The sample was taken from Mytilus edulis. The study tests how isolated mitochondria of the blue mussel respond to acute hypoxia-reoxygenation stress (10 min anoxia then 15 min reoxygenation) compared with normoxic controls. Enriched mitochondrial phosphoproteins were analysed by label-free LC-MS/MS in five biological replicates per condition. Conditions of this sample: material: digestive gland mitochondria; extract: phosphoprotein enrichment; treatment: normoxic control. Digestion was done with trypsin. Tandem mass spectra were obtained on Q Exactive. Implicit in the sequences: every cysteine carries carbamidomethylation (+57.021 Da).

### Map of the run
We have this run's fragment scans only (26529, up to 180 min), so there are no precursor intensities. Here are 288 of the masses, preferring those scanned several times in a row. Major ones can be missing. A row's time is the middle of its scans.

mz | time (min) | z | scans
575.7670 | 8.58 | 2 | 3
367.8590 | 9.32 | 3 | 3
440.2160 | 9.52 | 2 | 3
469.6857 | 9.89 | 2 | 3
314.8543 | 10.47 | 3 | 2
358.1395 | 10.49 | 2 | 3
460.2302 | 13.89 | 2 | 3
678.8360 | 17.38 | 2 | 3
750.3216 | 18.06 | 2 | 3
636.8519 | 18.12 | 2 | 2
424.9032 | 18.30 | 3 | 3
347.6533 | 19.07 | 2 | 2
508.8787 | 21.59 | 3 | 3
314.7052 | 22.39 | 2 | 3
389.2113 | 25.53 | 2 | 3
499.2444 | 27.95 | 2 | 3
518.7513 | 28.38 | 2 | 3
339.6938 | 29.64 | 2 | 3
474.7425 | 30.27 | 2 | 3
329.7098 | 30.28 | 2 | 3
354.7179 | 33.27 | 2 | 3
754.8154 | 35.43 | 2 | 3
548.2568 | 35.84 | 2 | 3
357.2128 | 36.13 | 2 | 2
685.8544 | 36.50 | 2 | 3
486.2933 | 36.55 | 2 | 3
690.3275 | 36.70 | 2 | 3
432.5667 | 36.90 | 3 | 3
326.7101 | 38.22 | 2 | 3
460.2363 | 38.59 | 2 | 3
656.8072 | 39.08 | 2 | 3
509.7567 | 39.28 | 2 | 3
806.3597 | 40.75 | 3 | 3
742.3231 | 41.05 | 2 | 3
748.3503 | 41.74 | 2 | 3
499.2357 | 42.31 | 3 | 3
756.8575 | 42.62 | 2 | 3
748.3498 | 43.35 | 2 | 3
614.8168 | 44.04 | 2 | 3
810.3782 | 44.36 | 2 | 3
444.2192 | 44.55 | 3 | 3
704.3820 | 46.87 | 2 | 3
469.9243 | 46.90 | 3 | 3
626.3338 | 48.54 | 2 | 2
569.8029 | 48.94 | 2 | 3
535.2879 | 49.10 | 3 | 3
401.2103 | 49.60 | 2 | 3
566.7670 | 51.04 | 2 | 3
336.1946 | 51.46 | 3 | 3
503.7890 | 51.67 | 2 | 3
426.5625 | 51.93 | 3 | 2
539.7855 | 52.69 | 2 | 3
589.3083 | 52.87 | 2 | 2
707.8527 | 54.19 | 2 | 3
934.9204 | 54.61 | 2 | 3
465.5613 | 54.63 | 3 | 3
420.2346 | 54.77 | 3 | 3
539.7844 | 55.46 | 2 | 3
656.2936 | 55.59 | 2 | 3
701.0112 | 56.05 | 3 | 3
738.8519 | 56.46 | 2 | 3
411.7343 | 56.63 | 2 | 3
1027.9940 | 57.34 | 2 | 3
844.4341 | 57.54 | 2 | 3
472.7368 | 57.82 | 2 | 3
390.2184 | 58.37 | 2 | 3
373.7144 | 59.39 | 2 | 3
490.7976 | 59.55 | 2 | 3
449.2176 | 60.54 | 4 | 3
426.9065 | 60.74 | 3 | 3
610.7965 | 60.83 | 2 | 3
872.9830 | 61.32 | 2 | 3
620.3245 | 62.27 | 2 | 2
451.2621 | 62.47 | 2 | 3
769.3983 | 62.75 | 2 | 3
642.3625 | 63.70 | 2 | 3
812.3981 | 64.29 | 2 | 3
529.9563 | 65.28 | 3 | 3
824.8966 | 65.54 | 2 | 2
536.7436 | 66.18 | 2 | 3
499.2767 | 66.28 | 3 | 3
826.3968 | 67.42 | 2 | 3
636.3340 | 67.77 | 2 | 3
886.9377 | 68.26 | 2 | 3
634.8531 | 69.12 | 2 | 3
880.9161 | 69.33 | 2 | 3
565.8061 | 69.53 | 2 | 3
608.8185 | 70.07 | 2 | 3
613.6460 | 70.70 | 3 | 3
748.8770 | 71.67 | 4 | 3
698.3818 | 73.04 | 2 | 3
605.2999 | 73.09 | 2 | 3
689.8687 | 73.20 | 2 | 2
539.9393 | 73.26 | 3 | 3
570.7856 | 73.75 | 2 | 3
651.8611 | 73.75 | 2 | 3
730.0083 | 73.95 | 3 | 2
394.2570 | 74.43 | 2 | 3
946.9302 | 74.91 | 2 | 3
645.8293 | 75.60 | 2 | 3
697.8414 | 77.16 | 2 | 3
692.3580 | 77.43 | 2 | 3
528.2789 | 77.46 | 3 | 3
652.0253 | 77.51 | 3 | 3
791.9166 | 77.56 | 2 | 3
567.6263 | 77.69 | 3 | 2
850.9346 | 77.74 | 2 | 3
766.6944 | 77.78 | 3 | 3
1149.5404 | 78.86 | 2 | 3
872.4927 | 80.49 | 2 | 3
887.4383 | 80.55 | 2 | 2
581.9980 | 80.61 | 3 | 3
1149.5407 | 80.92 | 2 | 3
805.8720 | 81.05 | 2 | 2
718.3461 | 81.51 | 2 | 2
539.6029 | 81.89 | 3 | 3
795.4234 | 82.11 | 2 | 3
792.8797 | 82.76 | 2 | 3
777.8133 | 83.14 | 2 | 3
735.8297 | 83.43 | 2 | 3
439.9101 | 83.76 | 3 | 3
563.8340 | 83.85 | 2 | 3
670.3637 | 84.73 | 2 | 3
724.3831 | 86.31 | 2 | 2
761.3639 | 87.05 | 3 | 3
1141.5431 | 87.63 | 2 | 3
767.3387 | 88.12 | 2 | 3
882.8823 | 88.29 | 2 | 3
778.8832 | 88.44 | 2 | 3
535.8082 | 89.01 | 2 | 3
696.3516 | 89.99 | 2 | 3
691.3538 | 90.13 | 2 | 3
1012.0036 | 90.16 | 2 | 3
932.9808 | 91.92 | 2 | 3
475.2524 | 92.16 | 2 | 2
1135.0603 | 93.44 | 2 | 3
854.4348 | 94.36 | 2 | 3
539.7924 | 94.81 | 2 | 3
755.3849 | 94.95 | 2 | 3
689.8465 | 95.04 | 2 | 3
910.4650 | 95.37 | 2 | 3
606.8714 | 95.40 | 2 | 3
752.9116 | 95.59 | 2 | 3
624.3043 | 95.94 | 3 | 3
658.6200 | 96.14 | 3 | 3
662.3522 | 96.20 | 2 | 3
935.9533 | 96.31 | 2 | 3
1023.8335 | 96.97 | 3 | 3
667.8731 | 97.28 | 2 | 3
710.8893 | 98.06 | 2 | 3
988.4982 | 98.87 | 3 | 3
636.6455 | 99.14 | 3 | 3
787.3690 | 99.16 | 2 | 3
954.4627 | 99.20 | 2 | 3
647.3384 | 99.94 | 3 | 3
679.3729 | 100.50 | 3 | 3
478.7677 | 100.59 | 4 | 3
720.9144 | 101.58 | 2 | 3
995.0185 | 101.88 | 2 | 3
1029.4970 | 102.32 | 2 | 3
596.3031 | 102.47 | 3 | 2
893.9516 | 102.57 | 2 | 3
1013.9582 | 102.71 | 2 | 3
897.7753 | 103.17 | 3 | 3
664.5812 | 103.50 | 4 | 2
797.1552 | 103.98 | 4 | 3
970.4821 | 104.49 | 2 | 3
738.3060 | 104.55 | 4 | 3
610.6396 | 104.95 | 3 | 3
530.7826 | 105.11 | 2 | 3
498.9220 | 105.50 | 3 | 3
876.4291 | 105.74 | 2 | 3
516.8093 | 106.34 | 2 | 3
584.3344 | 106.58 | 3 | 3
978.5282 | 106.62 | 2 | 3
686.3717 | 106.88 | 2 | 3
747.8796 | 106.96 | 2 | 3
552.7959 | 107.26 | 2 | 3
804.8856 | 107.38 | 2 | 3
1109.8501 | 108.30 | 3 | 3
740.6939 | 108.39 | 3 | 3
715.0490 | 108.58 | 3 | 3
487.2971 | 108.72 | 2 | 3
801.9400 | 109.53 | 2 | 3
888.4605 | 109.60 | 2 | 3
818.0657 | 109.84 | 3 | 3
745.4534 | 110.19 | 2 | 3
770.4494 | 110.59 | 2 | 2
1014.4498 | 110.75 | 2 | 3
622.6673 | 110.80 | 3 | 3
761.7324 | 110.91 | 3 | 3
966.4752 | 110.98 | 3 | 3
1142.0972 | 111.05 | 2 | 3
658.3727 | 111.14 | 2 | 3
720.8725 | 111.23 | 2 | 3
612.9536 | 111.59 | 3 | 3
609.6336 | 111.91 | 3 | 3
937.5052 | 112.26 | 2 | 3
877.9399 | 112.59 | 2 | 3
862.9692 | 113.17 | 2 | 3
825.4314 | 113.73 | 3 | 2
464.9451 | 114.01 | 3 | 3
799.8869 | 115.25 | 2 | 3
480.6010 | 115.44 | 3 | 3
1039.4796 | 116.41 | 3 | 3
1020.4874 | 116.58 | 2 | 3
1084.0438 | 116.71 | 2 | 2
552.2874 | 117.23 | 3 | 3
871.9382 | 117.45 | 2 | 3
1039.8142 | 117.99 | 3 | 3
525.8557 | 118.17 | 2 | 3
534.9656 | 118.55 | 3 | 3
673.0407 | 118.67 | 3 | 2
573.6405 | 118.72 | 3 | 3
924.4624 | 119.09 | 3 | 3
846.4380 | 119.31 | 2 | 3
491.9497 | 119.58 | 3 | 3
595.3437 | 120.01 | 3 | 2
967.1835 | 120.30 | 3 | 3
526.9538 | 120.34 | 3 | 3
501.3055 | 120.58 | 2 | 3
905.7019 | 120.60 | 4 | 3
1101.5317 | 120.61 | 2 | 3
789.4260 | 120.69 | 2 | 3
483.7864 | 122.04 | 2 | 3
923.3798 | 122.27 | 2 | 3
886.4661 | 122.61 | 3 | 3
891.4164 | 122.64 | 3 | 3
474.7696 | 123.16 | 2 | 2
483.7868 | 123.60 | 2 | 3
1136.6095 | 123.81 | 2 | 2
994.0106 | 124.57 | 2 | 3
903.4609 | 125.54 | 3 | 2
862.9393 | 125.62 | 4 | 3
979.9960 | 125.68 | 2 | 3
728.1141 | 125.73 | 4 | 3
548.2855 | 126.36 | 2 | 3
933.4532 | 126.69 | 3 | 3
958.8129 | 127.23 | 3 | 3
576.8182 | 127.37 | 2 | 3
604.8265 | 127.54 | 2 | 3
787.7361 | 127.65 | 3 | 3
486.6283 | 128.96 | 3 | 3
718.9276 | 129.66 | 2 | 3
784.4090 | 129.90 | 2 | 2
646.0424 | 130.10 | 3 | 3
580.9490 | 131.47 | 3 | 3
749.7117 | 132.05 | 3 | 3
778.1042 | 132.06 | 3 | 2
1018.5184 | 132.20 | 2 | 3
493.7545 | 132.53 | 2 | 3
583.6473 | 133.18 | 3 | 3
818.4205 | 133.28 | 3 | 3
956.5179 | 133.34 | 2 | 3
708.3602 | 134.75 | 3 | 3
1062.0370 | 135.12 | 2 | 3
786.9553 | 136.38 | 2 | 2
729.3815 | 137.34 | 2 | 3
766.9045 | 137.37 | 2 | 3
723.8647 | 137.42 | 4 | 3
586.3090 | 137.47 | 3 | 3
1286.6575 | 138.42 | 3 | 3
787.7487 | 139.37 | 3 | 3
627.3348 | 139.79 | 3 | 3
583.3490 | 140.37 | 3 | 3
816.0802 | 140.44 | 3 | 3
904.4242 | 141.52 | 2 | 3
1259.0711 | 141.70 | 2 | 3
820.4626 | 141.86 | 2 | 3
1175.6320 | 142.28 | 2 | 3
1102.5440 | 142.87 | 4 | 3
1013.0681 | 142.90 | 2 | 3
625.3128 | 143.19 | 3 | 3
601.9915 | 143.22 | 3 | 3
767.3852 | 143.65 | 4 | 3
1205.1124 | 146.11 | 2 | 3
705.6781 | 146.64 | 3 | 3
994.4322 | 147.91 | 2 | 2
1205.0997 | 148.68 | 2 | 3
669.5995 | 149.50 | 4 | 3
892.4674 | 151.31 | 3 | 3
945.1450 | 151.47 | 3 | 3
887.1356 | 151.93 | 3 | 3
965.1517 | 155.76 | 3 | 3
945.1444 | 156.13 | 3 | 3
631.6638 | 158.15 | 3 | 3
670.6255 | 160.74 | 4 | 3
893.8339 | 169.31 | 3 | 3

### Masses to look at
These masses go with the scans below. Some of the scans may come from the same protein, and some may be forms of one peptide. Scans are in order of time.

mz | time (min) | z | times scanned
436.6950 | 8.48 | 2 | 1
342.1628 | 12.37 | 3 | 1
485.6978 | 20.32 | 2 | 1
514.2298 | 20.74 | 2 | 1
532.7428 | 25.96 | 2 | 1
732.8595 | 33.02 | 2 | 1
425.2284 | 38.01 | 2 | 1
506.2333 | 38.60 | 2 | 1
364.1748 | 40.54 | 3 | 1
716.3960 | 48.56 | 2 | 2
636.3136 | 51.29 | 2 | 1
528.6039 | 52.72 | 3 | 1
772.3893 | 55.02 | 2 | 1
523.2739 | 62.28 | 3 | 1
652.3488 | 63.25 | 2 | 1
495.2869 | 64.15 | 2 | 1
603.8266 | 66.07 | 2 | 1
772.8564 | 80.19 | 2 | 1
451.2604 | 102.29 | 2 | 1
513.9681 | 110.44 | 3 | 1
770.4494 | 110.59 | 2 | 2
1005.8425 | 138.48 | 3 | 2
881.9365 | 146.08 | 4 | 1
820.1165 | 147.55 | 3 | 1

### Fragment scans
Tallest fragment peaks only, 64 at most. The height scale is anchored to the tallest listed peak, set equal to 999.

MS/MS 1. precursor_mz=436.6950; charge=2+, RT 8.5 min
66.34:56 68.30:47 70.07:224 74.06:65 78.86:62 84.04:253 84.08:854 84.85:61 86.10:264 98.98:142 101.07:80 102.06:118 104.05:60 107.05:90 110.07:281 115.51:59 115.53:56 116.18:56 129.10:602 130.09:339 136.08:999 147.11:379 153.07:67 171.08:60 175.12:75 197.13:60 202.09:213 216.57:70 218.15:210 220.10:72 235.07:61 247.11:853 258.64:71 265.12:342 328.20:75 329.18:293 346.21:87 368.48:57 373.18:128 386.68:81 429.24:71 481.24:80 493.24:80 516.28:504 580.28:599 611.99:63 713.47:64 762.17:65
Assigned peaks: E-H2O immonium at 84.04 | K-NH3 immonium at 84.08 | Q immonium at 101.07 | a1 at 102.06 | M immonium at 104.05 | y1-H2O at 129.10 | y1-NH3 at 130.09 | Y immonium at 136.08 | y1 at 147.11 | y2 at 218.15 | a2 at 265.12 | y3-NH3 at 329.18 | y3 at 346.21 | y4-CH4SO at 429.24 | y4 at 493.24 | y5-CH4SO at 516.28 | y5 at 580.28
Suggested sequence: EYSM[Oxidation]QAK (confident)
Protein: Guanylate cyclase (MEDL_20073, A0A8S3RGD5)

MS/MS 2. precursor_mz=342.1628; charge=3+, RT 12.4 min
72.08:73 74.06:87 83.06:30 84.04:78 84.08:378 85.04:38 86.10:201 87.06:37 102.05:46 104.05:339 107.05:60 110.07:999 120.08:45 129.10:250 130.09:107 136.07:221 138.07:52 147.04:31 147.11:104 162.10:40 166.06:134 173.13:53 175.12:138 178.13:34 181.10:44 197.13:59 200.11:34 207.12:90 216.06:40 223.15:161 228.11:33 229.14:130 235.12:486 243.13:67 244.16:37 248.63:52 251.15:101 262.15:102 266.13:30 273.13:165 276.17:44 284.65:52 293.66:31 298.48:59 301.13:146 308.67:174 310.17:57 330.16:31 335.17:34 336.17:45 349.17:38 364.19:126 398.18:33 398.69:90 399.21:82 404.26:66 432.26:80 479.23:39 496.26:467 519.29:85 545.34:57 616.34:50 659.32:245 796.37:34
Assigned peaks: M immonium at 104.05 | H immonium at 110.07 | Y immonium at 136.07 | y1 at 175.12 | y3²⁺ at 200.11 | y4²⁺ at 248.63 | y2 at 262.15 | y6³⁺ at 266.13 | y7³⁺ at 298.48 | y5²⁺ at 330.16 | internal PHY at 398.18 | y6²⁺ at 398.69 | y3 at 399.21 | y4-NH3 at 479.23 | y4 at 496.26 | y5 at 659.32 | y6 at 796.37
Suggested sequence: MPHYPHSR (confident)
Protein: Guanylate cyclase (MEDL_20073, A0A8S3RGD5)

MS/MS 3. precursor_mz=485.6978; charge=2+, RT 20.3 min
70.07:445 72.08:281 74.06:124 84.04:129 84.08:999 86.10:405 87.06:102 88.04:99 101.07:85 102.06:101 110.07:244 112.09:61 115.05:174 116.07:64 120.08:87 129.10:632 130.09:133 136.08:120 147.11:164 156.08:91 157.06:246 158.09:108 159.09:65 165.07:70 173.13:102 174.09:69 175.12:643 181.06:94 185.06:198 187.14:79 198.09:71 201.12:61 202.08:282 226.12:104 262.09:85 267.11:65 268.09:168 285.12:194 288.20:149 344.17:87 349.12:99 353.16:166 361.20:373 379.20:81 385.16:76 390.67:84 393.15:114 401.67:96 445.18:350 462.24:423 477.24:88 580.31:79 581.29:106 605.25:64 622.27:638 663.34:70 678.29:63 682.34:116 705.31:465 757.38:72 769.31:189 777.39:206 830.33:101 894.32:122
Assigned peaks: T immonium at 74.06 | N immonium at 87.06 | R-NH3 immonium at 112.09 | y1-NH3 at 158.09 | W immonium at 159.09 | a2 at 174.09 | y1 at 175.12 | b2-NH3 at 185.06 | b2 at 202.08 | b3-CH4SO at 285.12 | y2-NH3 at 344.17 | b3 at 349.12 | y5-CH4SO²⁺ at 353.16 | y2 at 361.20 | y5²⁺ at 385.16 | y3 at 462.24 | y4-NH3 at 605.25 | y4 at 622.27 | y5-CH4SO at 705.31 | y5 at 769.31
Suggested sequence: SNM[Oxidation]CTWR (confident)
Protein: Guanylate cyclase (MEDL_20073, A0A8S3RGD5)

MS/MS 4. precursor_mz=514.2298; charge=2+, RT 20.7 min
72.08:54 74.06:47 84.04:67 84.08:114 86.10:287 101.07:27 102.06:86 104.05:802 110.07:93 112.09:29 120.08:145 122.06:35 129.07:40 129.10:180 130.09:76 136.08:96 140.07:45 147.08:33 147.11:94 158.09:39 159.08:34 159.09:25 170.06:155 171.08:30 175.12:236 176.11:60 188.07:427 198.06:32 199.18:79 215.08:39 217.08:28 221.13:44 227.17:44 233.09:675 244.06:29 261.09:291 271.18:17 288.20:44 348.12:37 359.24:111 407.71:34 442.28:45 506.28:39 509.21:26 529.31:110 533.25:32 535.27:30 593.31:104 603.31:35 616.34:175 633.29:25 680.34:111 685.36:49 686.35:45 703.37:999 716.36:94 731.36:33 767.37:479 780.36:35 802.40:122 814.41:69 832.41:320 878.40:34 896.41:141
Assigned peaks: E-H2O immonium at 84.04 | L/I immonium at 86.10 | E immonium at 102.06 | M immonium at 104.05 | R-NH3 immonium at 112.09 | y1-NH3 at 158.09 | y1 at 175.12 | internal ES at 217.08 | a2 at 233.09 | b2 at 261.09 | y2-NH3 at 271.18 | y2 at 288.20 | b3 at 348.12 | y3 at 359.24 | y4-CH4SO at 442.28 | y4 at 506.28 | y5-CH4SO at 529.31 | y5 at 593.31 | y6-CH4SO at 616.34 | y6 at 680.34 | y7-CH4SO at 703.37 | y7 at 767.37 | y8-CH4SO at 832.41 | y8-H2O at 878.40 | y8 at 896.41
Suggested sequence: MESSSM[Oxidation]ALR (confident)
Protein: Guanylate cyclase (MEDL_20073, A0A8S3RGD5)

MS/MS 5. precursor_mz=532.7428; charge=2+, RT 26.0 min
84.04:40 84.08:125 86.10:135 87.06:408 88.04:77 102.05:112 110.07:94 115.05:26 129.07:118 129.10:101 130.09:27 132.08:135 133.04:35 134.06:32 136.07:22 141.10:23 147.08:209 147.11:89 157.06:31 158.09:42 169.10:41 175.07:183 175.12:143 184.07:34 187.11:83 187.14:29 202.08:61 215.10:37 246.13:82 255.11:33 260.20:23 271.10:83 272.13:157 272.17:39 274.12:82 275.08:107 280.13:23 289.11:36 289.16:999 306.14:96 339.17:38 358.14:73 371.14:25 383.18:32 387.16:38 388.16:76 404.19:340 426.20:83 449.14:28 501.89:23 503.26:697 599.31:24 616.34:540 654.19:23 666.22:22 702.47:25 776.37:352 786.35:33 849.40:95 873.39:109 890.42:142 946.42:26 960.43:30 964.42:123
Assigned peaks: L/I immonium at 86.10 | N immonium at 87.06 | D immonium at 88.04 | C(cam) immonium at 133.04 | a2 at 147.08 | b2-H2O at 157.06 | y1-NH3 at 158.09 | b2 at 175.07 | y1 at 175.12 | internal SN-H2O at 184.07 | internal VD-CO at 187.11 | internal SN at 202.08 | internal VD at 215.10 | internal CL-CO at 246.13 | b3-H2O at 271.10 | y2-NH3 at 272.13 | internal CL at 274.12 | internal NC at 275.08 | b3 at 289.11 | y2 at 289.16 | y3-NH3 at 387.16 | internal NCL at 388.16 | y3 at 404.19 | b4 at 449.14 | y4 at 503.26 | y5-NH3 at 599.31 | y5 at 616.34 | y6 at 776.37 | y7-NH3 at 873.39 | y7 at 890.42
Suggested sequence: SSNCLVDNR (confident)
Protein: Guanylate cyclase (MEDL_20073, A0A8S3RGD5)

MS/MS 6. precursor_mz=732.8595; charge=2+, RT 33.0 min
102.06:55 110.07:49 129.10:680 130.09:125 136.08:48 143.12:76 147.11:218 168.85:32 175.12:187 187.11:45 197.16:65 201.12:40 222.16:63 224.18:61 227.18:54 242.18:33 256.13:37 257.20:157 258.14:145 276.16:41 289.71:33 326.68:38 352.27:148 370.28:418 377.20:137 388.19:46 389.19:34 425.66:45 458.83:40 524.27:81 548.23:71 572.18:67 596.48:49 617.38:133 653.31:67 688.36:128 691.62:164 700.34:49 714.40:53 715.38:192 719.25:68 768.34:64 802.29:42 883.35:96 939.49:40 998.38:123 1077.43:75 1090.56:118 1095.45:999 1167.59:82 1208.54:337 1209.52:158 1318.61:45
Assigned peaks: E immonium at 102.06 | y1-H2O at 129.10 | y1-NH3 at 130.09 | y1 at 147.11 | internal KL at 242.18 | b2 at 257.20 | y2-H2O at 258.14 | y2 at 276.16 | b3-H2O at 352.27 | b3 at 370.28 | y3 at 377.20 | y4 at 524.27 | y9²⁺ at 548.23 | internal PDDDE at 572.18 | y5 at 653.31 | internal PDDDEF at 719.25 | y6 at 768.34 | y8 at 998.38 | y9-H2O at 1077.43 | y9 at 1095.45 | y10 at 1208.54 | b11 at 1318.61
Suggested sequence: KKLPDDDEFTEK (probable)
Protein: Guanylate cyclase (MEDL_20073, A0A8S3RGD5)

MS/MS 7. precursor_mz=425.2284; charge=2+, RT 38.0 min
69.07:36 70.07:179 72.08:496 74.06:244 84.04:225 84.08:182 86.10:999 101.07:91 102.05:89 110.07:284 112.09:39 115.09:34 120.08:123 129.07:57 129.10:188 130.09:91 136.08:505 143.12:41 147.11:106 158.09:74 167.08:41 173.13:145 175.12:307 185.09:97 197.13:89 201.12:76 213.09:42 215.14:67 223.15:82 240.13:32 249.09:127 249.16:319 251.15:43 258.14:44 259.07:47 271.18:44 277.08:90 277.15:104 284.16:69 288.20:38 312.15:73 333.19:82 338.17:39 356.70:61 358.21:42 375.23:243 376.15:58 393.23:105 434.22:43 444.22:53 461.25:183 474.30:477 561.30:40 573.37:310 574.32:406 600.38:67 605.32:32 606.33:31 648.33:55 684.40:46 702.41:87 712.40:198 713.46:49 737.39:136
Assigned peaks: V immonium at 72.08 | E-H2O immonium at 84.04 | L/I immonium at 86.10 | E immonium at 102.05 | R-NH3 immonium at 112.09 | y1-NH3 at 158.09 | y1 at 175.12 | b2-CH4SO at 213.09 | a2 at 249.09 | b2-H2O at 259.07 | y2-NH3 at 271.18 | b2 at 277.08 | y2 at 288.20 | b3-CH4SO at 312.15 | y3-NH3 at 358.21 | y3 at 375.23 | b3 at 376.15 | p-CH4SO²⁺ at 393.23 | y4 at 474.30 | y5 at 573.37 | y6-H2O at 684.40 | y6 at 702.41
Suggested sequence: M[Oxidation]EVVSIR (confident)
Protein: Guanylate cyclase (MEDL_20073, A0A8S3RGD5)

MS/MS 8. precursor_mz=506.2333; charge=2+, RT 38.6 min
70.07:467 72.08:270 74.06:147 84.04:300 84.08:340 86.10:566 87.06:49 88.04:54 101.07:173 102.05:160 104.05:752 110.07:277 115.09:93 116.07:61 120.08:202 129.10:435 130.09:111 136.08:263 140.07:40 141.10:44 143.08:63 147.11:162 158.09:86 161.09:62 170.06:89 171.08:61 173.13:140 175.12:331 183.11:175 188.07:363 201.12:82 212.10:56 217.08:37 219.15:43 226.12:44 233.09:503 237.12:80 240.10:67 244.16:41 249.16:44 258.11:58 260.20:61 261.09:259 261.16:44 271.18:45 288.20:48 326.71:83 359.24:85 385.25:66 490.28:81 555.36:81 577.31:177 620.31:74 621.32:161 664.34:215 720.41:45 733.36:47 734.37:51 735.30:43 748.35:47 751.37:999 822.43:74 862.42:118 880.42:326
Against scan 4, the neutral mass is about 15.99 Da lighter. Shared peaks include scan 4's b2, y1, y2 and y3. Shifted by that mass: scan 4's y4 to 490.28, y5 to 577.31, y6 to 664.34, y7 to 751.37, y8 to 880.42.
Assigned peaks: E-H2O immonium at 84.04 | L/I immonium at 86.10 | E immonium at 102.05 | M immonium at 104.05 | y1-NH3 at 158.09 | y1 at 175.12 | internal ES at 217.08 | a2 at 233.09 | b2 at 261.09 | y2-NH3 at 271.18 | y2 at 288.20 | y3 at 359.24 | y4 at 490.28 | y5 at 577.31 | y6 at 664.34 | y7-H2O at 733.36 | y7 at 751.37 | y8 at 880.42
Suggested sequence: MESSSMALR (confident)
Protein: Guanylate cyclase (MEDL_20073, A0A8S3RGD5)

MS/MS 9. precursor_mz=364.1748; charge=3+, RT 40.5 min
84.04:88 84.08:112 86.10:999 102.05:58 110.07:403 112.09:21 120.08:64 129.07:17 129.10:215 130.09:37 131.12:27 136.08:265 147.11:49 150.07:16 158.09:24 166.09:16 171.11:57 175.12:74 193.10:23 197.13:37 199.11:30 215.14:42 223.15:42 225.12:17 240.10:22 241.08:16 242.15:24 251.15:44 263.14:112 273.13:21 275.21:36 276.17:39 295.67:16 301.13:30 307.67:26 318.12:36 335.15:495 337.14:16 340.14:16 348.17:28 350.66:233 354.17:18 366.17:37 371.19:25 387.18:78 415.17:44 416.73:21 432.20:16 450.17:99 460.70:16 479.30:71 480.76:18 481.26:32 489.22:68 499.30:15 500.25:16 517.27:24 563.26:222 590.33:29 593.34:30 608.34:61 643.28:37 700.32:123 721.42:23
Assigned peaks: L/I immonium at 86.10 | H immonium at 110.07 | R-NH3 immonium at 112.09 | Y immonium at 136.08 | y1-NH3 at 158.09 | b2 at 171.11 | y1 at 175.12 | internal HL-CO at 223.15 | internal HL at 251.15 | internal YH-CO at 273.13 | internal YH at 301.13 | y2-NH3 at 318.12 | y2 at 335.15 | y5²⁺ at 350.66 | internal HLD at 366.17 | internal GGYH at 415.17 | y6²⁺ at 432.20 | y3 at 450.17 | y7²⁺ at 460.70 | y8²⁺ at 489.22 | y4 at 563.26 | y5 at 700.32
Suggested sequence: LGGYHLDCR (confident)
Protein: Guanylate cyclase (MEDL_20073, A0A8S3RGD5)

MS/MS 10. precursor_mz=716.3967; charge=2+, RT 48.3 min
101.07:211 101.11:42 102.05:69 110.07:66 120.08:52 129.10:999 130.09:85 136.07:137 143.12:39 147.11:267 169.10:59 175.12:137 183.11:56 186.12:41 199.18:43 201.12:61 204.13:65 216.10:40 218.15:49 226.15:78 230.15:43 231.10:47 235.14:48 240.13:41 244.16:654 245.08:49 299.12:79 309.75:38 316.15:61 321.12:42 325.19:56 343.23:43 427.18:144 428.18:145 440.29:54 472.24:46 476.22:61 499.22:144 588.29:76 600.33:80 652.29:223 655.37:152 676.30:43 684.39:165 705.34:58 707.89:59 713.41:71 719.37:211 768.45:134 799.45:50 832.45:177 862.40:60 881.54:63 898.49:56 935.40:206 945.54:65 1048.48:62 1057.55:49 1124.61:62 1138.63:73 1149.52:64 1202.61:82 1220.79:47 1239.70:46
Assigned peaks: Q immonium at 101.07 | a1 at 101.11 | E immonium at 102.05 | y1-H2O at 129.10 | y1-NH3 at 130.09 | y1 at 147.11 | y2-H2O at 226.15 | b2 at 230.15 | y2 at 244.16 | internal ISQM[Oxidation] at 476.22 | b5 at 600.33 | y6-CH4SO at 655.37 | p-CH4SO²⁺ at 684.39 | p-NH3²⁺ at 707.89 | b6 at 713.41 | y6 at 719.37 | y7-CH4SO at 768.45 | y7 at 832.45 | y8-CH4SO at 881.54 | y8 at 945.54 | y10-CH4SO at 1138.63
Suggested sequence: KTEQLISQM[Oxidation]LPK (confident)
Protein: Guanylate cyclase (MEDL_20073, A0A8S3RGD5)

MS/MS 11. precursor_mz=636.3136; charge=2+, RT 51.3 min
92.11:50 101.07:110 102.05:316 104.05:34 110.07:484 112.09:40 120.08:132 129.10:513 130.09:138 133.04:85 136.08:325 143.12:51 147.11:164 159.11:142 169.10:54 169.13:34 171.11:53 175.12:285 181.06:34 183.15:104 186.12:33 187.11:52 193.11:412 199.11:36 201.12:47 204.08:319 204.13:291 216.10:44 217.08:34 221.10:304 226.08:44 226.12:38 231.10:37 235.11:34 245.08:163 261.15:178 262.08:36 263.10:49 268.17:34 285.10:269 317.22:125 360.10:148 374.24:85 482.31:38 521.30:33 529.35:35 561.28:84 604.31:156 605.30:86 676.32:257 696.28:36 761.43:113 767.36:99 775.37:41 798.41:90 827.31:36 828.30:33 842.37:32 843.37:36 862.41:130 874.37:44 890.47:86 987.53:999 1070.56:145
Assigned peaks: Q immonium at 101.07 | E immonium at 102.05 | M immonium at 104.05 | H immonium at 110.07 | R-NH3 immonium at 112.09 | y1 at 175.12 | b2-CH4SO at 221.10 | b2 at 285.10 | y4 at 529.35 | y6 at 761.43 | y7 at 890.47 | y8 at 987.53 | y9-CH4SO at 1070.56
Suggested sequence: HM[Oxidation]PETMLQLR (confident)
Protein: Guanylate cyclase (MEDL_20073, A0A8S3RGD5)

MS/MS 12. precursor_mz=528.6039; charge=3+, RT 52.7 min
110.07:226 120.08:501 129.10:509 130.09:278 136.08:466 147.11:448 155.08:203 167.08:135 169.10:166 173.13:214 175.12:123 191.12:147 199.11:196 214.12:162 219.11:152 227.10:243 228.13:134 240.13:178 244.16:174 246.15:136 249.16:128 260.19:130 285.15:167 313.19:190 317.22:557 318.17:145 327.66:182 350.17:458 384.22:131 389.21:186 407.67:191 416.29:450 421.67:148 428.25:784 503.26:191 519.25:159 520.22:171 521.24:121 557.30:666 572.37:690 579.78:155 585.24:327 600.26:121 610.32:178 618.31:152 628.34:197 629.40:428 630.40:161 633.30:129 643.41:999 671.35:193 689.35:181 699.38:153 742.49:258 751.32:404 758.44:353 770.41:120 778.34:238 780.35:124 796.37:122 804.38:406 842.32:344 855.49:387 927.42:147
Assigned peaks: H immonium at 110.07 | a2 at 129.10 | y1-NH3 at 130.09 | y1 at 147.11 | internal VAG at 228.13 | b3-CH4SO at 240.13 | y2 at 260.19 | internal GVVG at 313.19 | y3 at 317.22 | y4 at 416.29 | b8²⁺ at 421.67 | b6-CH4SO at 521.24 | y6 at 572.37 | b6 at 585.24 | y7 at 643.41 | b8 at 842.32
Suggested sequence: VGM[Oxidation]HSGPCVAGVVGLK (confident)
Protein: Guanylate cyclase (MEDL_20073, A0A8S3RGD5)

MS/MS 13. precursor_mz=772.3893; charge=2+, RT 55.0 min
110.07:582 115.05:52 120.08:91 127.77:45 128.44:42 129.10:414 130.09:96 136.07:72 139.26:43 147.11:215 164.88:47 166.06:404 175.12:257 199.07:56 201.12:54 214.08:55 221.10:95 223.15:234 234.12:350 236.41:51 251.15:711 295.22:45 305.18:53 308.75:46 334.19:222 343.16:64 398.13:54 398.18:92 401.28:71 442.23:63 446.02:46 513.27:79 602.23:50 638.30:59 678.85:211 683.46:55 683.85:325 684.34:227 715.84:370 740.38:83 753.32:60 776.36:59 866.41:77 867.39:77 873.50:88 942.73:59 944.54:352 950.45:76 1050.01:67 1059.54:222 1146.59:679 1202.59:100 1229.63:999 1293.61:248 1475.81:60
Assigned peaks: H immonium at 110.07 | y1 at 175.12 | a2 at 223.15 | b2 at 251.15 | b3-CH4SO at 334.19 | b3 at 398.18 | y3 at 401.28 | y11-H2O²⁺ at 638.30 | y12-CH4SO²⁺ at 683.85 | y12²⁺ at 715.84 | y7 at 873.50 | y8 at 944.54 | y9 at 1059.54 | y10 at 1146.59 | y11-CH4SO at 1229.63 | y11 at 1293.61
Suggested sequence: IHM[Oxidation]SDACAQILIR (confident)
Protein: Guanylate cyclase (MEDL_20073, A0A8S3RGD5)

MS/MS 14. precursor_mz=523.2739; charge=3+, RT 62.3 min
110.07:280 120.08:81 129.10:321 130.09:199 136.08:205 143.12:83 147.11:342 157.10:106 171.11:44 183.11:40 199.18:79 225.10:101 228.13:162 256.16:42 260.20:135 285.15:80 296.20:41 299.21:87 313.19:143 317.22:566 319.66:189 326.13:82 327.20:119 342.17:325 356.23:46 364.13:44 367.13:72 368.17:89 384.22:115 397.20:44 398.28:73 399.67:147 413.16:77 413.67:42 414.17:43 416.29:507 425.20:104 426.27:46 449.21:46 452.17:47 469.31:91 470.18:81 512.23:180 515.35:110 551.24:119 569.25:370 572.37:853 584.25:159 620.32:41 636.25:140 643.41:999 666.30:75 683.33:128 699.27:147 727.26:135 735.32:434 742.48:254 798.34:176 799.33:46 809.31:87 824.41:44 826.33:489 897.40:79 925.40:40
Against scan 12, this peptide measures about 15.99 Da lighter. Recurring here: that scan's y1, y2, y3, y4, y6 and y7. Shifted by that mass, divided by the ion's charge: scan 12's b6 to 569.25, b8 to 826.33, b8²⁺ to 413.67.
Assigned peaks: H immonium at 110.07 | a2 at 129.10 | y1-NH3 at 130.09 | internal VA-CO at 143.12 | y1 at 147.11 | b2 at 157.10 | internal VA at 171.11 | internal HS at 225.10 | internal VAG at 228.13 | internal GVV at 256.16 | y2 at 260.20 | y3-H2O at 299.21 | internal GVVG at 313.19 | y3 at 317.22 | internal GMH at 326.13 | internal VAGV at 327.20 | a4 at 397.20 | y4-H2O at 398.28 | internal GMHS at 413.16 | b8²⁺ at 413.67 | b8²⁺ isotope at 414.17 | y4 at 416.29 | b4 at 425.20 | b5 at 512.23 | y5 at 515.35 | b6-H2O at 551.24 | b6 at 569.25 | y6 at 572.37 | y7 at 643.41 | b7 at 666.30 | y8 at 742.48 | a8 at 798.34 | b8 at 826.33 | a9 at 897.40 | b9 at 925.40
Suggested sequence: VGMHSGPCVAGVVGLK (confident)
Protein: Guanylate cyclase (MEDL_20073, A0A8S3RGD5)

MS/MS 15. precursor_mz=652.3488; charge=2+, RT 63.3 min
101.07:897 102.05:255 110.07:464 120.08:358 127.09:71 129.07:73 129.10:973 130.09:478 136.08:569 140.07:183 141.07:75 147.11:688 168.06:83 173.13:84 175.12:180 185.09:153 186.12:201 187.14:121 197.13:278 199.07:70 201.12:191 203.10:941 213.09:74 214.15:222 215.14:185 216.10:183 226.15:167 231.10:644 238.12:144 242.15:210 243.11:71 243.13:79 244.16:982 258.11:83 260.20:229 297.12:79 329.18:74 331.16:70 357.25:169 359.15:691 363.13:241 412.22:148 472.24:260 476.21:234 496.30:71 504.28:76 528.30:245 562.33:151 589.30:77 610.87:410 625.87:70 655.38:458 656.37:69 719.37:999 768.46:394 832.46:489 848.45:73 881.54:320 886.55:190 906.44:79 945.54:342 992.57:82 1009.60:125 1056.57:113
Compared with scan 10, this peptide measures about 128.10 Da lighter. The peaks in common include scan 10's y1, y2, y6, y7 and y8. Shifted by that mass: scan 10's b5 to 472.24 (b4 here).
Assigned peaks: Q immonium at 101.07 | E immonium at 102.05 | y1-H2O at 129.10 | y1-NH3 at 130.09 | y1 at 147.11 | internal IS-CO at 173.13 | internal IS at 201.12 | a2 at 203.10 | b2-H2O at 213.09 | internal QL-CO at 214.15 | internal SQ at 216.10 | y2-H2O at 226.15 | b2 at 231.10 | internal QL at 242.15 | y2 at 244.16 | internal EQ at 258.11 | internal ISQ at 329.18 | a3 at 331.16 | y3 at 357.25 | b3 at 359.15 | internal SQM[Oxidation] at 363.13 | b4 at 472.24 | internal ISQM[Oxidation] at 476.21 | y4 at 504.28 | y9-H2O²⁺ at 528.30 | y6-CH4SO at 655.38 | y6 at 719.37 | y7-CH4SO at 768.46 | y7 at 832.46 | y8-CH4SO at 881.54 | y8 at 945.54 | y9-CH4SO at 1009.60 | y9-NH3 at 1056.57
Suggested sequence: TEQLISQM[Oxidation]LPK (confident)
Protein: Guanylate cyclase (MEDL_20073, A0A8S3RGD5)

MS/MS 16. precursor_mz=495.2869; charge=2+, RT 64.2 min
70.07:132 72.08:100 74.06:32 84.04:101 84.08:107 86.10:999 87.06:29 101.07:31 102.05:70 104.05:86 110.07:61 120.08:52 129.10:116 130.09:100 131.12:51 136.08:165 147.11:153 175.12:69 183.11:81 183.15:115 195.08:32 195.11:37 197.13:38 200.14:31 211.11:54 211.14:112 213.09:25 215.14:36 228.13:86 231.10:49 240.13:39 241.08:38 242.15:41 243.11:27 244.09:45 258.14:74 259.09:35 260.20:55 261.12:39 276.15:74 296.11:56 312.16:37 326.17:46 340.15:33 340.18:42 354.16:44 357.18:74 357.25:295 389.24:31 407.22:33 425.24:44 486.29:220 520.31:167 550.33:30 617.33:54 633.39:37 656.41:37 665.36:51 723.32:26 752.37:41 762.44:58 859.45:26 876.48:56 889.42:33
Assigned peaks: P immonium at 70.07 | E-H2O immonium at 84.04 | K-NH3 immonium at 84.08 | L/I immonium at 86.10 | N immonium at 87.06 | E immonium at 102.05 | y1-H2O at 129.10 | y1-NH3 at 130.09 | Y immonium at 136.08 | y1 at 147.11 | internal PI-CO at 183.15 | a2 at 200.14 | b2-NH3 at 211.11 | internal PI at 211.14 | b2 at 228.13 | internal NE at 244.09 | y2 at 260.20 | internal YP at 261.12 | b3-NH3 at 340.15 | b3 at 357.18 | y3 at 357.25 | y4 at 520.31 | y5 at 633.39 | y6 at 762.44 | y7-NH3 at 859.45 | y7 at 876.48
Suggested sequence: LNEIYPIK (confident)
Protein: Guanylate cyclase (MEDL_20073, A0A8S3RGD5)

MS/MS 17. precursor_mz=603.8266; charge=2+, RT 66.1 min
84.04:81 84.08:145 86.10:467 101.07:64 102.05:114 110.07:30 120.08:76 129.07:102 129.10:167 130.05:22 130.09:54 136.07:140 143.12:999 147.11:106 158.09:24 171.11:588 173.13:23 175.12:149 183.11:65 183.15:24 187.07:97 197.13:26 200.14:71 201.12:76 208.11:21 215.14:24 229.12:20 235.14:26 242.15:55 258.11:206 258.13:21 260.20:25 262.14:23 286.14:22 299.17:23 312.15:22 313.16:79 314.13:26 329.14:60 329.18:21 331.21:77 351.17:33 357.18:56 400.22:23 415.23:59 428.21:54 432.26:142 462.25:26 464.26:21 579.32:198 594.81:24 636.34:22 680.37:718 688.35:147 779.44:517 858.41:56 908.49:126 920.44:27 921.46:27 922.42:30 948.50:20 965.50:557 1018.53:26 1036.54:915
Assigned peaks: E-H2O immonium at 84.04 | internal AG-CO at 101.07 | E immonium at 102.05 | F immonium at 120.08 | internal AG at 129.07 | a2 at 143.12 | y1-NH3 at 158.09 | b2 at 171.11 | internal VT-CO at 173.13 | y1 at 175.12 | internal VT-H2O at 183.11 | internal GE at 187.07 | internal VT at 201.12 | internal EV at 229.12 | b3 at 242.15 | internal AGE at 258.11 | internal GEV at 286.14 | b4 at 299.17 | y3 at 331.21 | internal VAGE at 357.18 | a5 at 400.22 | y4-NH3 at 415.23 | b5 at 428.21 | y4 at 432.26 | y5 at 579.32 | p-H2O²⁺ at 594.81 | y6 at 680.37 | y7 at 779.44 | y8 at 908.49 | y9 at 965.50 | y10-H2O at 1018.53 | y10 at 1036.54
Suggested sequence: AVAGEVTFTGVR (confident)
Protein: Guanylate cyclase (MEDL_20073, A0A8S3RGD5)

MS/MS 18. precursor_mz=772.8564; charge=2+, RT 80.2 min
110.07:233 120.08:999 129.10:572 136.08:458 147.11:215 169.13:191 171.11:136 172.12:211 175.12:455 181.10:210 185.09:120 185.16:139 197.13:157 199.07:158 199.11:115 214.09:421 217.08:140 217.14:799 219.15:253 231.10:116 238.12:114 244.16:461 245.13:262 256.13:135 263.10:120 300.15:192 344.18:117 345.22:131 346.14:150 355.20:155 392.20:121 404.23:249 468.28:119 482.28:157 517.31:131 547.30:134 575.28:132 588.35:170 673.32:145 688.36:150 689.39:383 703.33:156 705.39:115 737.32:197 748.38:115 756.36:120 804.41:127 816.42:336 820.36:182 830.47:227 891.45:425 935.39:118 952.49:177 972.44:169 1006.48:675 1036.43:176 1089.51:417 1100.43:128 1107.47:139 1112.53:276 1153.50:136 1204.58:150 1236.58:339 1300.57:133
Assigned peaks: F immonium at 120.08 | y1 at 175.12 | a2 at 217.14 | b2 at 245.13 | b3 at 392.20 | y3 at 404.23 | y4 at 517.31 | y5 at 588.35 | y6 at 689.39 | y7 at 804.41 | y8 at 891.45 | y9 at 1006.48 | y10-CH4SO at 1089.51 | y10 at 1153.50 | y11-CH4SO at 1236.58 | y11 at 1300.57
Suggested sequence: MIFM[Oxidation]DSDTAITQR (confident)
Protein: Guanylate cyclase (MEDL_20073, A0A8S3RGD5)

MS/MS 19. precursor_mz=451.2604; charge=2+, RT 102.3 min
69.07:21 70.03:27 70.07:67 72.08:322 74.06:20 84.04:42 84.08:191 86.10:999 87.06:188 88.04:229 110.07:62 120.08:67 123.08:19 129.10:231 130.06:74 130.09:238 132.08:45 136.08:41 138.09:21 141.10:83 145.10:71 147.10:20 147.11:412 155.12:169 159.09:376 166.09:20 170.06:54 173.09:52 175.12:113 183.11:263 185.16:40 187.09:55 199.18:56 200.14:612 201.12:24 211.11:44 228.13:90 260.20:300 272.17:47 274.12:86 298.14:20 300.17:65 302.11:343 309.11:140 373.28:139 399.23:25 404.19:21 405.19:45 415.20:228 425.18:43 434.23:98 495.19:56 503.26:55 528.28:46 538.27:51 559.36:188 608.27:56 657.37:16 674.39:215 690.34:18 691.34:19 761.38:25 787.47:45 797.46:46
Assigned peaks: K-NH3 immonium at 84.08 | L/I immonium at 86.10 | a1 at 87.06 | D immonium at 88.04 | y1-H2O at 129.10 | y1-NH3 at 130.09 | y1 at 147.11 | W immonium at 159.09 | a2 at 200.14 | b2-NH3 at 211.11 | b2 at 228.13 | y2 at 260.20 | internal WL-CO at 272.17 | internal DW-CO at 274.12 | internal WL at 300.17 | internal DW at 302.11 | y3 at 373.28 | internal LDW at 415.20 | internal LDWL at 528.28 | y4 at 559.36 | y5-NH3 at 657.37 | y5 at 674.39 | y6 at 787.47
Suggested sequence: NLDWLIK (confident)
Protein: Guanylate cyclase (MEDL_20073, A0A8S3RGD5)

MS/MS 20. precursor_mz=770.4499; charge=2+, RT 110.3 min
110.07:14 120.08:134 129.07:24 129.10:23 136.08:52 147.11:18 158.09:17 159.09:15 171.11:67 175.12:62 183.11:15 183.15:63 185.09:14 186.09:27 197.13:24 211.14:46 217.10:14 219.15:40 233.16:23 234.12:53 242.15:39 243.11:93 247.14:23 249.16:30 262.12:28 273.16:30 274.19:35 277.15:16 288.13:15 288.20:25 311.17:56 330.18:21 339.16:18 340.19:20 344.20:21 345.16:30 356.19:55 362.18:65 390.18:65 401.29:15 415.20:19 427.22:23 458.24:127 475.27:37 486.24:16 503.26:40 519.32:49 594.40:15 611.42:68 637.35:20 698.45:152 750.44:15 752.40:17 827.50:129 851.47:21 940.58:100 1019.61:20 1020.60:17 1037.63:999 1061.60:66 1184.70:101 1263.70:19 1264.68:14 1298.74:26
Assigned peaks: F immonium at 120.08 | internal GA at 129.07 | y1-NH3 at 158.09 | b2 at 171.11 | y1 at 175.12 | internal PI-CO at 183.15 | internal SP at 185.09 | internal AN at 186.09 | internal PI at 211.14 | internal NF-CO at 234.12 | b3 at 242.15 | internal GAN at 243.11 | internal NF at 262.12 | y2 at 288.20 | b4-NH3 at 339.16 | internal PIE at 340.19 | b4 at 356.19 | internal GANF at 390.18 | y3 at 401.29 | internal PIES at 427.22 | a5 at 475.27 | b5-NH3 at 486.24 | b5 at 503.26 | y9²⁺ at 519.32 | y5-NH3 at 594.40 | y5 at 611.42 | internal PIESPI at 637.35 | y6 at 698.45 | y7 at 827.50 | y8 at 940.58 | y9-H2O at 1019.61 | y9-NH3 at 1020.60 | y9 at 1037.63 | y10 at 1184.70 | y11 at 1298.74
Suggested sequence: IGANFPIESPIIIR (confident)
Protein: Guanylate cyclase (MEDL_20073, A0A8S3RGD5)

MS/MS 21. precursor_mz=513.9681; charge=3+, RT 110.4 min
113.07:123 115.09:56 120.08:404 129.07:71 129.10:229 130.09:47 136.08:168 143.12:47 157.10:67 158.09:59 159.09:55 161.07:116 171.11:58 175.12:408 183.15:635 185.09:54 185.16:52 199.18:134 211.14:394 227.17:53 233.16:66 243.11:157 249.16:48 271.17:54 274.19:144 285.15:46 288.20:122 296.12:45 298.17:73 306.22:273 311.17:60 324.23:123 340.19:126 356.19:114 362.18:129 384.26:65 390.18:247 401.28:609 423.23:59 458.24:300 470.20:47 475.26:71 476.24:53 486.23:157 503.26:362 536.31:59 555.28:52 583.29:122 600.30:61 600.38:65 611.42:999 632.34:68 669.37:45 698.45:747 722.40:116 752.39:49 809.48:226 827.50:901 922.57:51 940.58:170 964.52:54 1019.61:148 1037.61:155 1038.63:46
Same neutral mass as scan 20, in a different charge state and at about the same time. The peaks in common include scan 20's b5, y1, y2, y3, y5, y6, y7 and y8.
Assigned peaks: F immonium at 120.08 | internal GA at 129.07 | a2 at 143.12 | internal SP-CO at 157.10 | y1-NH3 at 158.09 | b2 at 171.11 | y1 at 175.12 | internal PI-CO at 183.15 | internal SP at 185.09 | internal II-CO at 199.18 | internal PI at 211.14 | internal II at 227.17 | internal GAN at 243.11 | y2-NH3 at 271.17 | y2 at 288.20 | internal SPI at 298.17 | y5²⁺ at 306.22 | internal PII at 324.23 | internal PIE at 340.19 | b4 at 356.19 | y3-NH3 at 384.26 | internal GANF at 390.18 | y3 at 401.28 | a5 at 475.26 | b5-NH3 at 486.23 | b5 at 503.26 | b6-NH3 at 583.29 | y5 at 611.42 | y6 at 698.45 | y7-H2O at 809.48 | y7 at 827.50 | y8-H2O at 922.57 | y8 at 940.58 | y9-H2O at 1019.61
Suggested sequence: IGANFPIESPIIIR (confident)
Protein: Guanylate cyclase (MEDL_20073, A0A8S3RGD5)

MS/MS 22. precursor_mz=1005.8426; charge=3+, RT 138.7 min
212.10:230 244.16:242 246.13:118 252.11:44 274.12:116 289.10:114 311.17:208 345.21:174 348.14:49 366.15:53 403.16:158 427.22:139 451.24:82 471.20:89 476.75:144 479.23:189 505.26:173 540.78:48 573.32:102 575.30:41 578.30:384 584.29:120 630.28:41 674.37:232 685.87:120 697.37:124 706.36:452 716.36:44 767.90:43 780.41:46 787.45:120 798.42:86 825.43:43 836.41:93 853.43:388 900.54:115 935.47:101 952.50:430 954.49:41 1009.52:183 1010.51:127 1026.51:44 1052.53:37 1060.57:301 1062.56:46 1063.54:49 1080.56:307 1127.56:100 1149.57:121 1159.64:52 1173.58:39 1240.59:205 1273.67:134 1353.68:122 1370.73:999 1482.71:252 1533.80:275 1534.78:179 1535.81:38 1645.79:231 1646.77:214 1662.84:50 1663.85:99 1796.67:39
Assigned peaks: internal PN at 212.10 | y2 at 244.16 | internal CL-CO at 246.13 | b2 at 252.11 | internal CL at 274.12 | internal GAC at 289.10 | internal PNV at 311.17 | y3 at 345.21 | b3-H2O at 348.14 | b3 at 366.15 | internal CLE at 403.16 | b7²⁺ at 427.22 | internal PNVC at 471.20 | b8²⁺ at 476.75 | b4 at 479.23 | b9²⁺ at 505.26 | b10²⁺ at 540.78 | b5 at 578.30 | internal PNVCL at 584.29 | y6 at 674.37 | y12²⁺ at 685.87 | internal PNVCLL at 697.37 | b6 at 706.36 | y7 at 787.45 | a7 at 825.43 | b7-NH3 at 836.41 | b7 at 853.43 | y8 at 900.54 | b8-NH3 at 935.47 | b8 at 952.50 | b9 at 1009.52 | y9 at 1060.57 | b10-H2O at 1062.56 | b10-NH3 at 1063.54 | b10 at 1080.56 | y10 at 1159.64 | b11 at 1240.59 | y11 at 1273.67 | b12 at 1353.68 | y12 at 1370.73 | b13 at 1482.71 | y13 at 1533.80 | b14 at 1645.79 | y14 at 1662.84 | y14 isotope at 1663.85
Suggested sequence: HNNLVQFVGACLEYPNVCLLSE[Methyl]VTPK (possible)
Protein: Guanylate cyclase (MEDL_20073, A0A8S3RGD5), if the peptide is right

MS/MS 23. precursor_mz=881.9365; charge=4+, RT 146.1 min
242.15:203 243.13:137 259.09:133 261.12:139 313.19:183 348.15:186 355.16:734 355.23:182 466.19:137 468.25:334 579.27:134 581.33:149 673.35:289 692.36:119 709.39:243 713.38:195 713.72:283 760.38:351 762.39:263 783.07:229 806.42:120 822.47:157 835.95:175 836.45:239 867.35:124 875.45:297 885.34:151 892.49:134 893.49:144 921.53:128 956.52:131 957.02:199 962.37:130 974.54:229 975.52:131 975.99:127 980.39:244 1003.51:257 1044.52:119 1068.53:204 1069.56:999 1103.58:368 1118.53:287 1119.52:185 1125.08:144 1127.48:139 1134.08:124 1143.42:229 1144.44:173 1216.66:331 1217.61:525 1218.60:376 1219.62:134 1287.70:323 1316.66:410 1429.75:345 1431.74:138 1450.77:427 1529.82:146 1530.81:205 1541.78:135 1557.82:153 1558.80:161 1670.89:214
Assigned peaks: b2 at 259.09 | internal PYS at 348.15 | internal PEQ at 355.16 | internal PEQI at 468.25 | internal PEQIL at 581.33 | y7 at 673.35 | internal PEQILQ at 709.39 | y20³⁺ at 713.38 | y20³⁺ isotope at 713.72 | y8 at 760.38 | y16²⁺ at 835.95 | y16²⁺ isotope at 836.45 | y17²⁺ at 892.49 | y18²⁺ at 956.52 | y18²⁺ isotope at 957.02 | b9-H2O at 962.37 | b9 at 980.39 | y10 at 1003.51 | y20²⁺ at 1069.56 | y11 at 1118.53 | y21-H2O²⁺ at 1125.08 | y21²⁺ at 1134.08 | y12 at 1217.61 | y13 at 1316.66 | y14 at 1429.75 | y15 at 1557.82 | y16 at 1670.89
Suggested sequence: EEPYSSETGYLEPEQILQLVVDKDSPTAGEAK picked at isotope +2 (probable)
Protein: Guanylate cyclase (MEDL_20073, A0A8S3RGD5)

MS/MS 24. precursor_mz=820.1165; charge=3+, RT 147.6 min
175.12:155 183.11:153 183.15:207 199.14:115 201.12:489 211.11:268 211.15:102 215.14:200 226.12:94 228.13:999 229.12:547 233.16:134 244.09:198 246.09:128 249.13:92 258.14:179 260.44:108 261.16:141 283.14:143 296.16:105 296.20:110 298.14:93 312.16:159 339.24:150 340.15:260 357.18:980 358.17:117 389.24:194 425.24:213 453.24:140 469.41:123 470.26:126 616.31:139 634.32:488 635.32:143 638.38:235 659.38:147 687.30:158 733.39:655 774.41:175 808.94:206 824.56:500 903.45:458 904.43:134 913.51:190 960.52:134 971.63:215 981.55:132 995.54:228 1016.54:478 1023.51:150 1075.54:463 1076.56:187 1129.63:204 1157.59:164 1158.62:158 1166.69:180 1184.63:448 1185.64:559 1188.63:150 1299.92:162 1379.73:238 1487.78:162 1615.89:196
Against scan 16, this peptide measures about 1468.77 Da heavier. Recurring here: scan 16's b2 and b3. Moved by the same mass: that scan's y1 to 1615.89 (y14 here).
Assigned peaks: b2-NH3 at 211.11 | b2 at 228.13 | y2-H2O at 258.14 | internal PIK at 339.24 | b3-NH3 at 340.15 | b3 at 357.18 | y3 at 389.24 | b4-NH3 at 453.24 | b4 at 470.26 | b5-NH3 at 616.31 | y5 at 634.32 | internal PIKGEL at 638.38 | y6 at 733.39 | y16²⁺ at 913.51 | y8 at 960.52 | y9 at 1075.54 | y10 at 1188.63 | y13 at 1487.78 | y14 at 1615.89
Suggested sequence: LNEIYPIKGELIDNLVNMLEK (confident)
Protein: Guanylate cyclase (MEDL_20073, A0A8S3RGD5)

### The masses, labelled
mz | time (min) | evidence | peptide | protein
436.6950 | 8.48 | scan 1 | EYSM[Oxidation]QAK | Guanylate cyclase (A0A8S3RGD5)
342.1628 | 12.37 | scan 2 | MPHYPHSR | Guanylate cyclase (A0A8S3RGD5)
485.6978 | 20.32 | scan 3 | SNM[Oxidation]CTWR | Guanylate cyclase (A0A8S3RGD5)
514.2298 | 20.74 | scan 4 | MESSSM[Oxidation]ALR | Guanylate cyclase (A0A8S3RGD5)
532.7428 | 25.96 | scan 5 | SSNCLVDNR | Guanylate cyclase (A0A8S3RGD5)
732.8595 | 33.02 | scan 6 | KKLPDDDEFTEK | Guanylate cyclase (A0A8S3RGD5)
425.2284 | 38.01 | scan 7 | M[Oxidation]EVVSIR | Guanylate cyclase (A0A8S3RGD5)
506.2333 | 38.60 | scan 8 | MESSSMALR | Guanylate cyclase (A0A8S3RGD5)
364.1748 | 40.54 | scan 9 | LGGYHLDCR | Guanylate cyclase (A0A8S3RGD5)
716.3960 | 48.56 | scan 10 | KTEQLISQM[Oxidation]LPK | Guanylate cyclase (A0A8S3RGD5)
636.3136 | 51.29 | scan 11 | HM[Oxidation]PETMLQLR | Guanylate cyclase (A0A8S3RGD5)
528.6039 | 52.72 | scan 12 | VGM[Oxidation]HSGPCVAGVVGLK | Guanylate cyclase (A0A8S3RGD5)
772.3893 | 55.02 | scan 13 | IHM[Oxidation]SDACAQILIR | Guanylate cyclase (A0A8S3RGD5)
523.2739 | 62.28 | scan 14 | VGMHSGPCVAGVVGLK | Guanylate cyclase (A0A8S3RGD5)
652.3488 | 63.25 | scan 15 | TEQLISQM[Oxidation]LPK | Guanylate cyclase (A0A8S3RGD5)
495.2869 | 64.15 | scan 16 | LNEIYPIK | Guanylate cyclase (A0A8S3RGD5)
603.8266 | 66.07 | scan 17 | AVAGEVTFTGVR | Guanylate cyclase (A0A8S3RGD5)
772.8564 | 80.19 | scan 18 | MIFM[Oxidation]DSDTAITQR | Guanylate cyclase (A0A8S3RGD5)
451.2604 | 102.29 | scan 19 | NLDWLIK | Guanylate cyclase (A0A8S3RGD5)
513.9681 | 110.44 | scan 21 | IGANFPIESPIIIR | Guanylate cyclase (A0A8S3RGD5)
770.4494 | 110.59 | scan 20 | IGANFPIESPIIIR | Guanylate cyclase (A0A8S3RGD5)
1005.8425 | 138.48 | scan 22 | HNNLVQFVGACLEYPNVCLLSE[Methyl]VTPK (uncertain) | Guanylate cyclase (A0A8S3RGD5), if the peptide is right
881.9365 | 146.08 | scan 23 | EEPYSSETGYLEPEQILQLVVDKDSPTAGEAK picked at isotope +2 | Guanylate cyclase (A0A8S3RGD5)
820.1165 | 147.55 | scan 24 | LNEIYPIKGELIDNLVNMLEK | Guanylate cyclase (A0A8S3RGD5)

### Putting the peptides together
- Scans 1, 2, 3, 4, 5, 6, 7, 8, 9, 10, 11, 12, 13, 14, 15, 16, 17, 18, 19, 20, 21, 23 and 24: 20 peptides of Guanylate cyclase (MEDL_20073, A0A8S3RGD5). These scans cover residues 292-303, 319-326, 394-407, 820-839, 1045-1051, 1079-1085, 1108-1114, 1189-1197, 1217-1228, 1273-1304, 1362-1382, 1404-1415, 1523-1548 and 1565-1595 of its 1636 residues. Scan 22 may belong here too.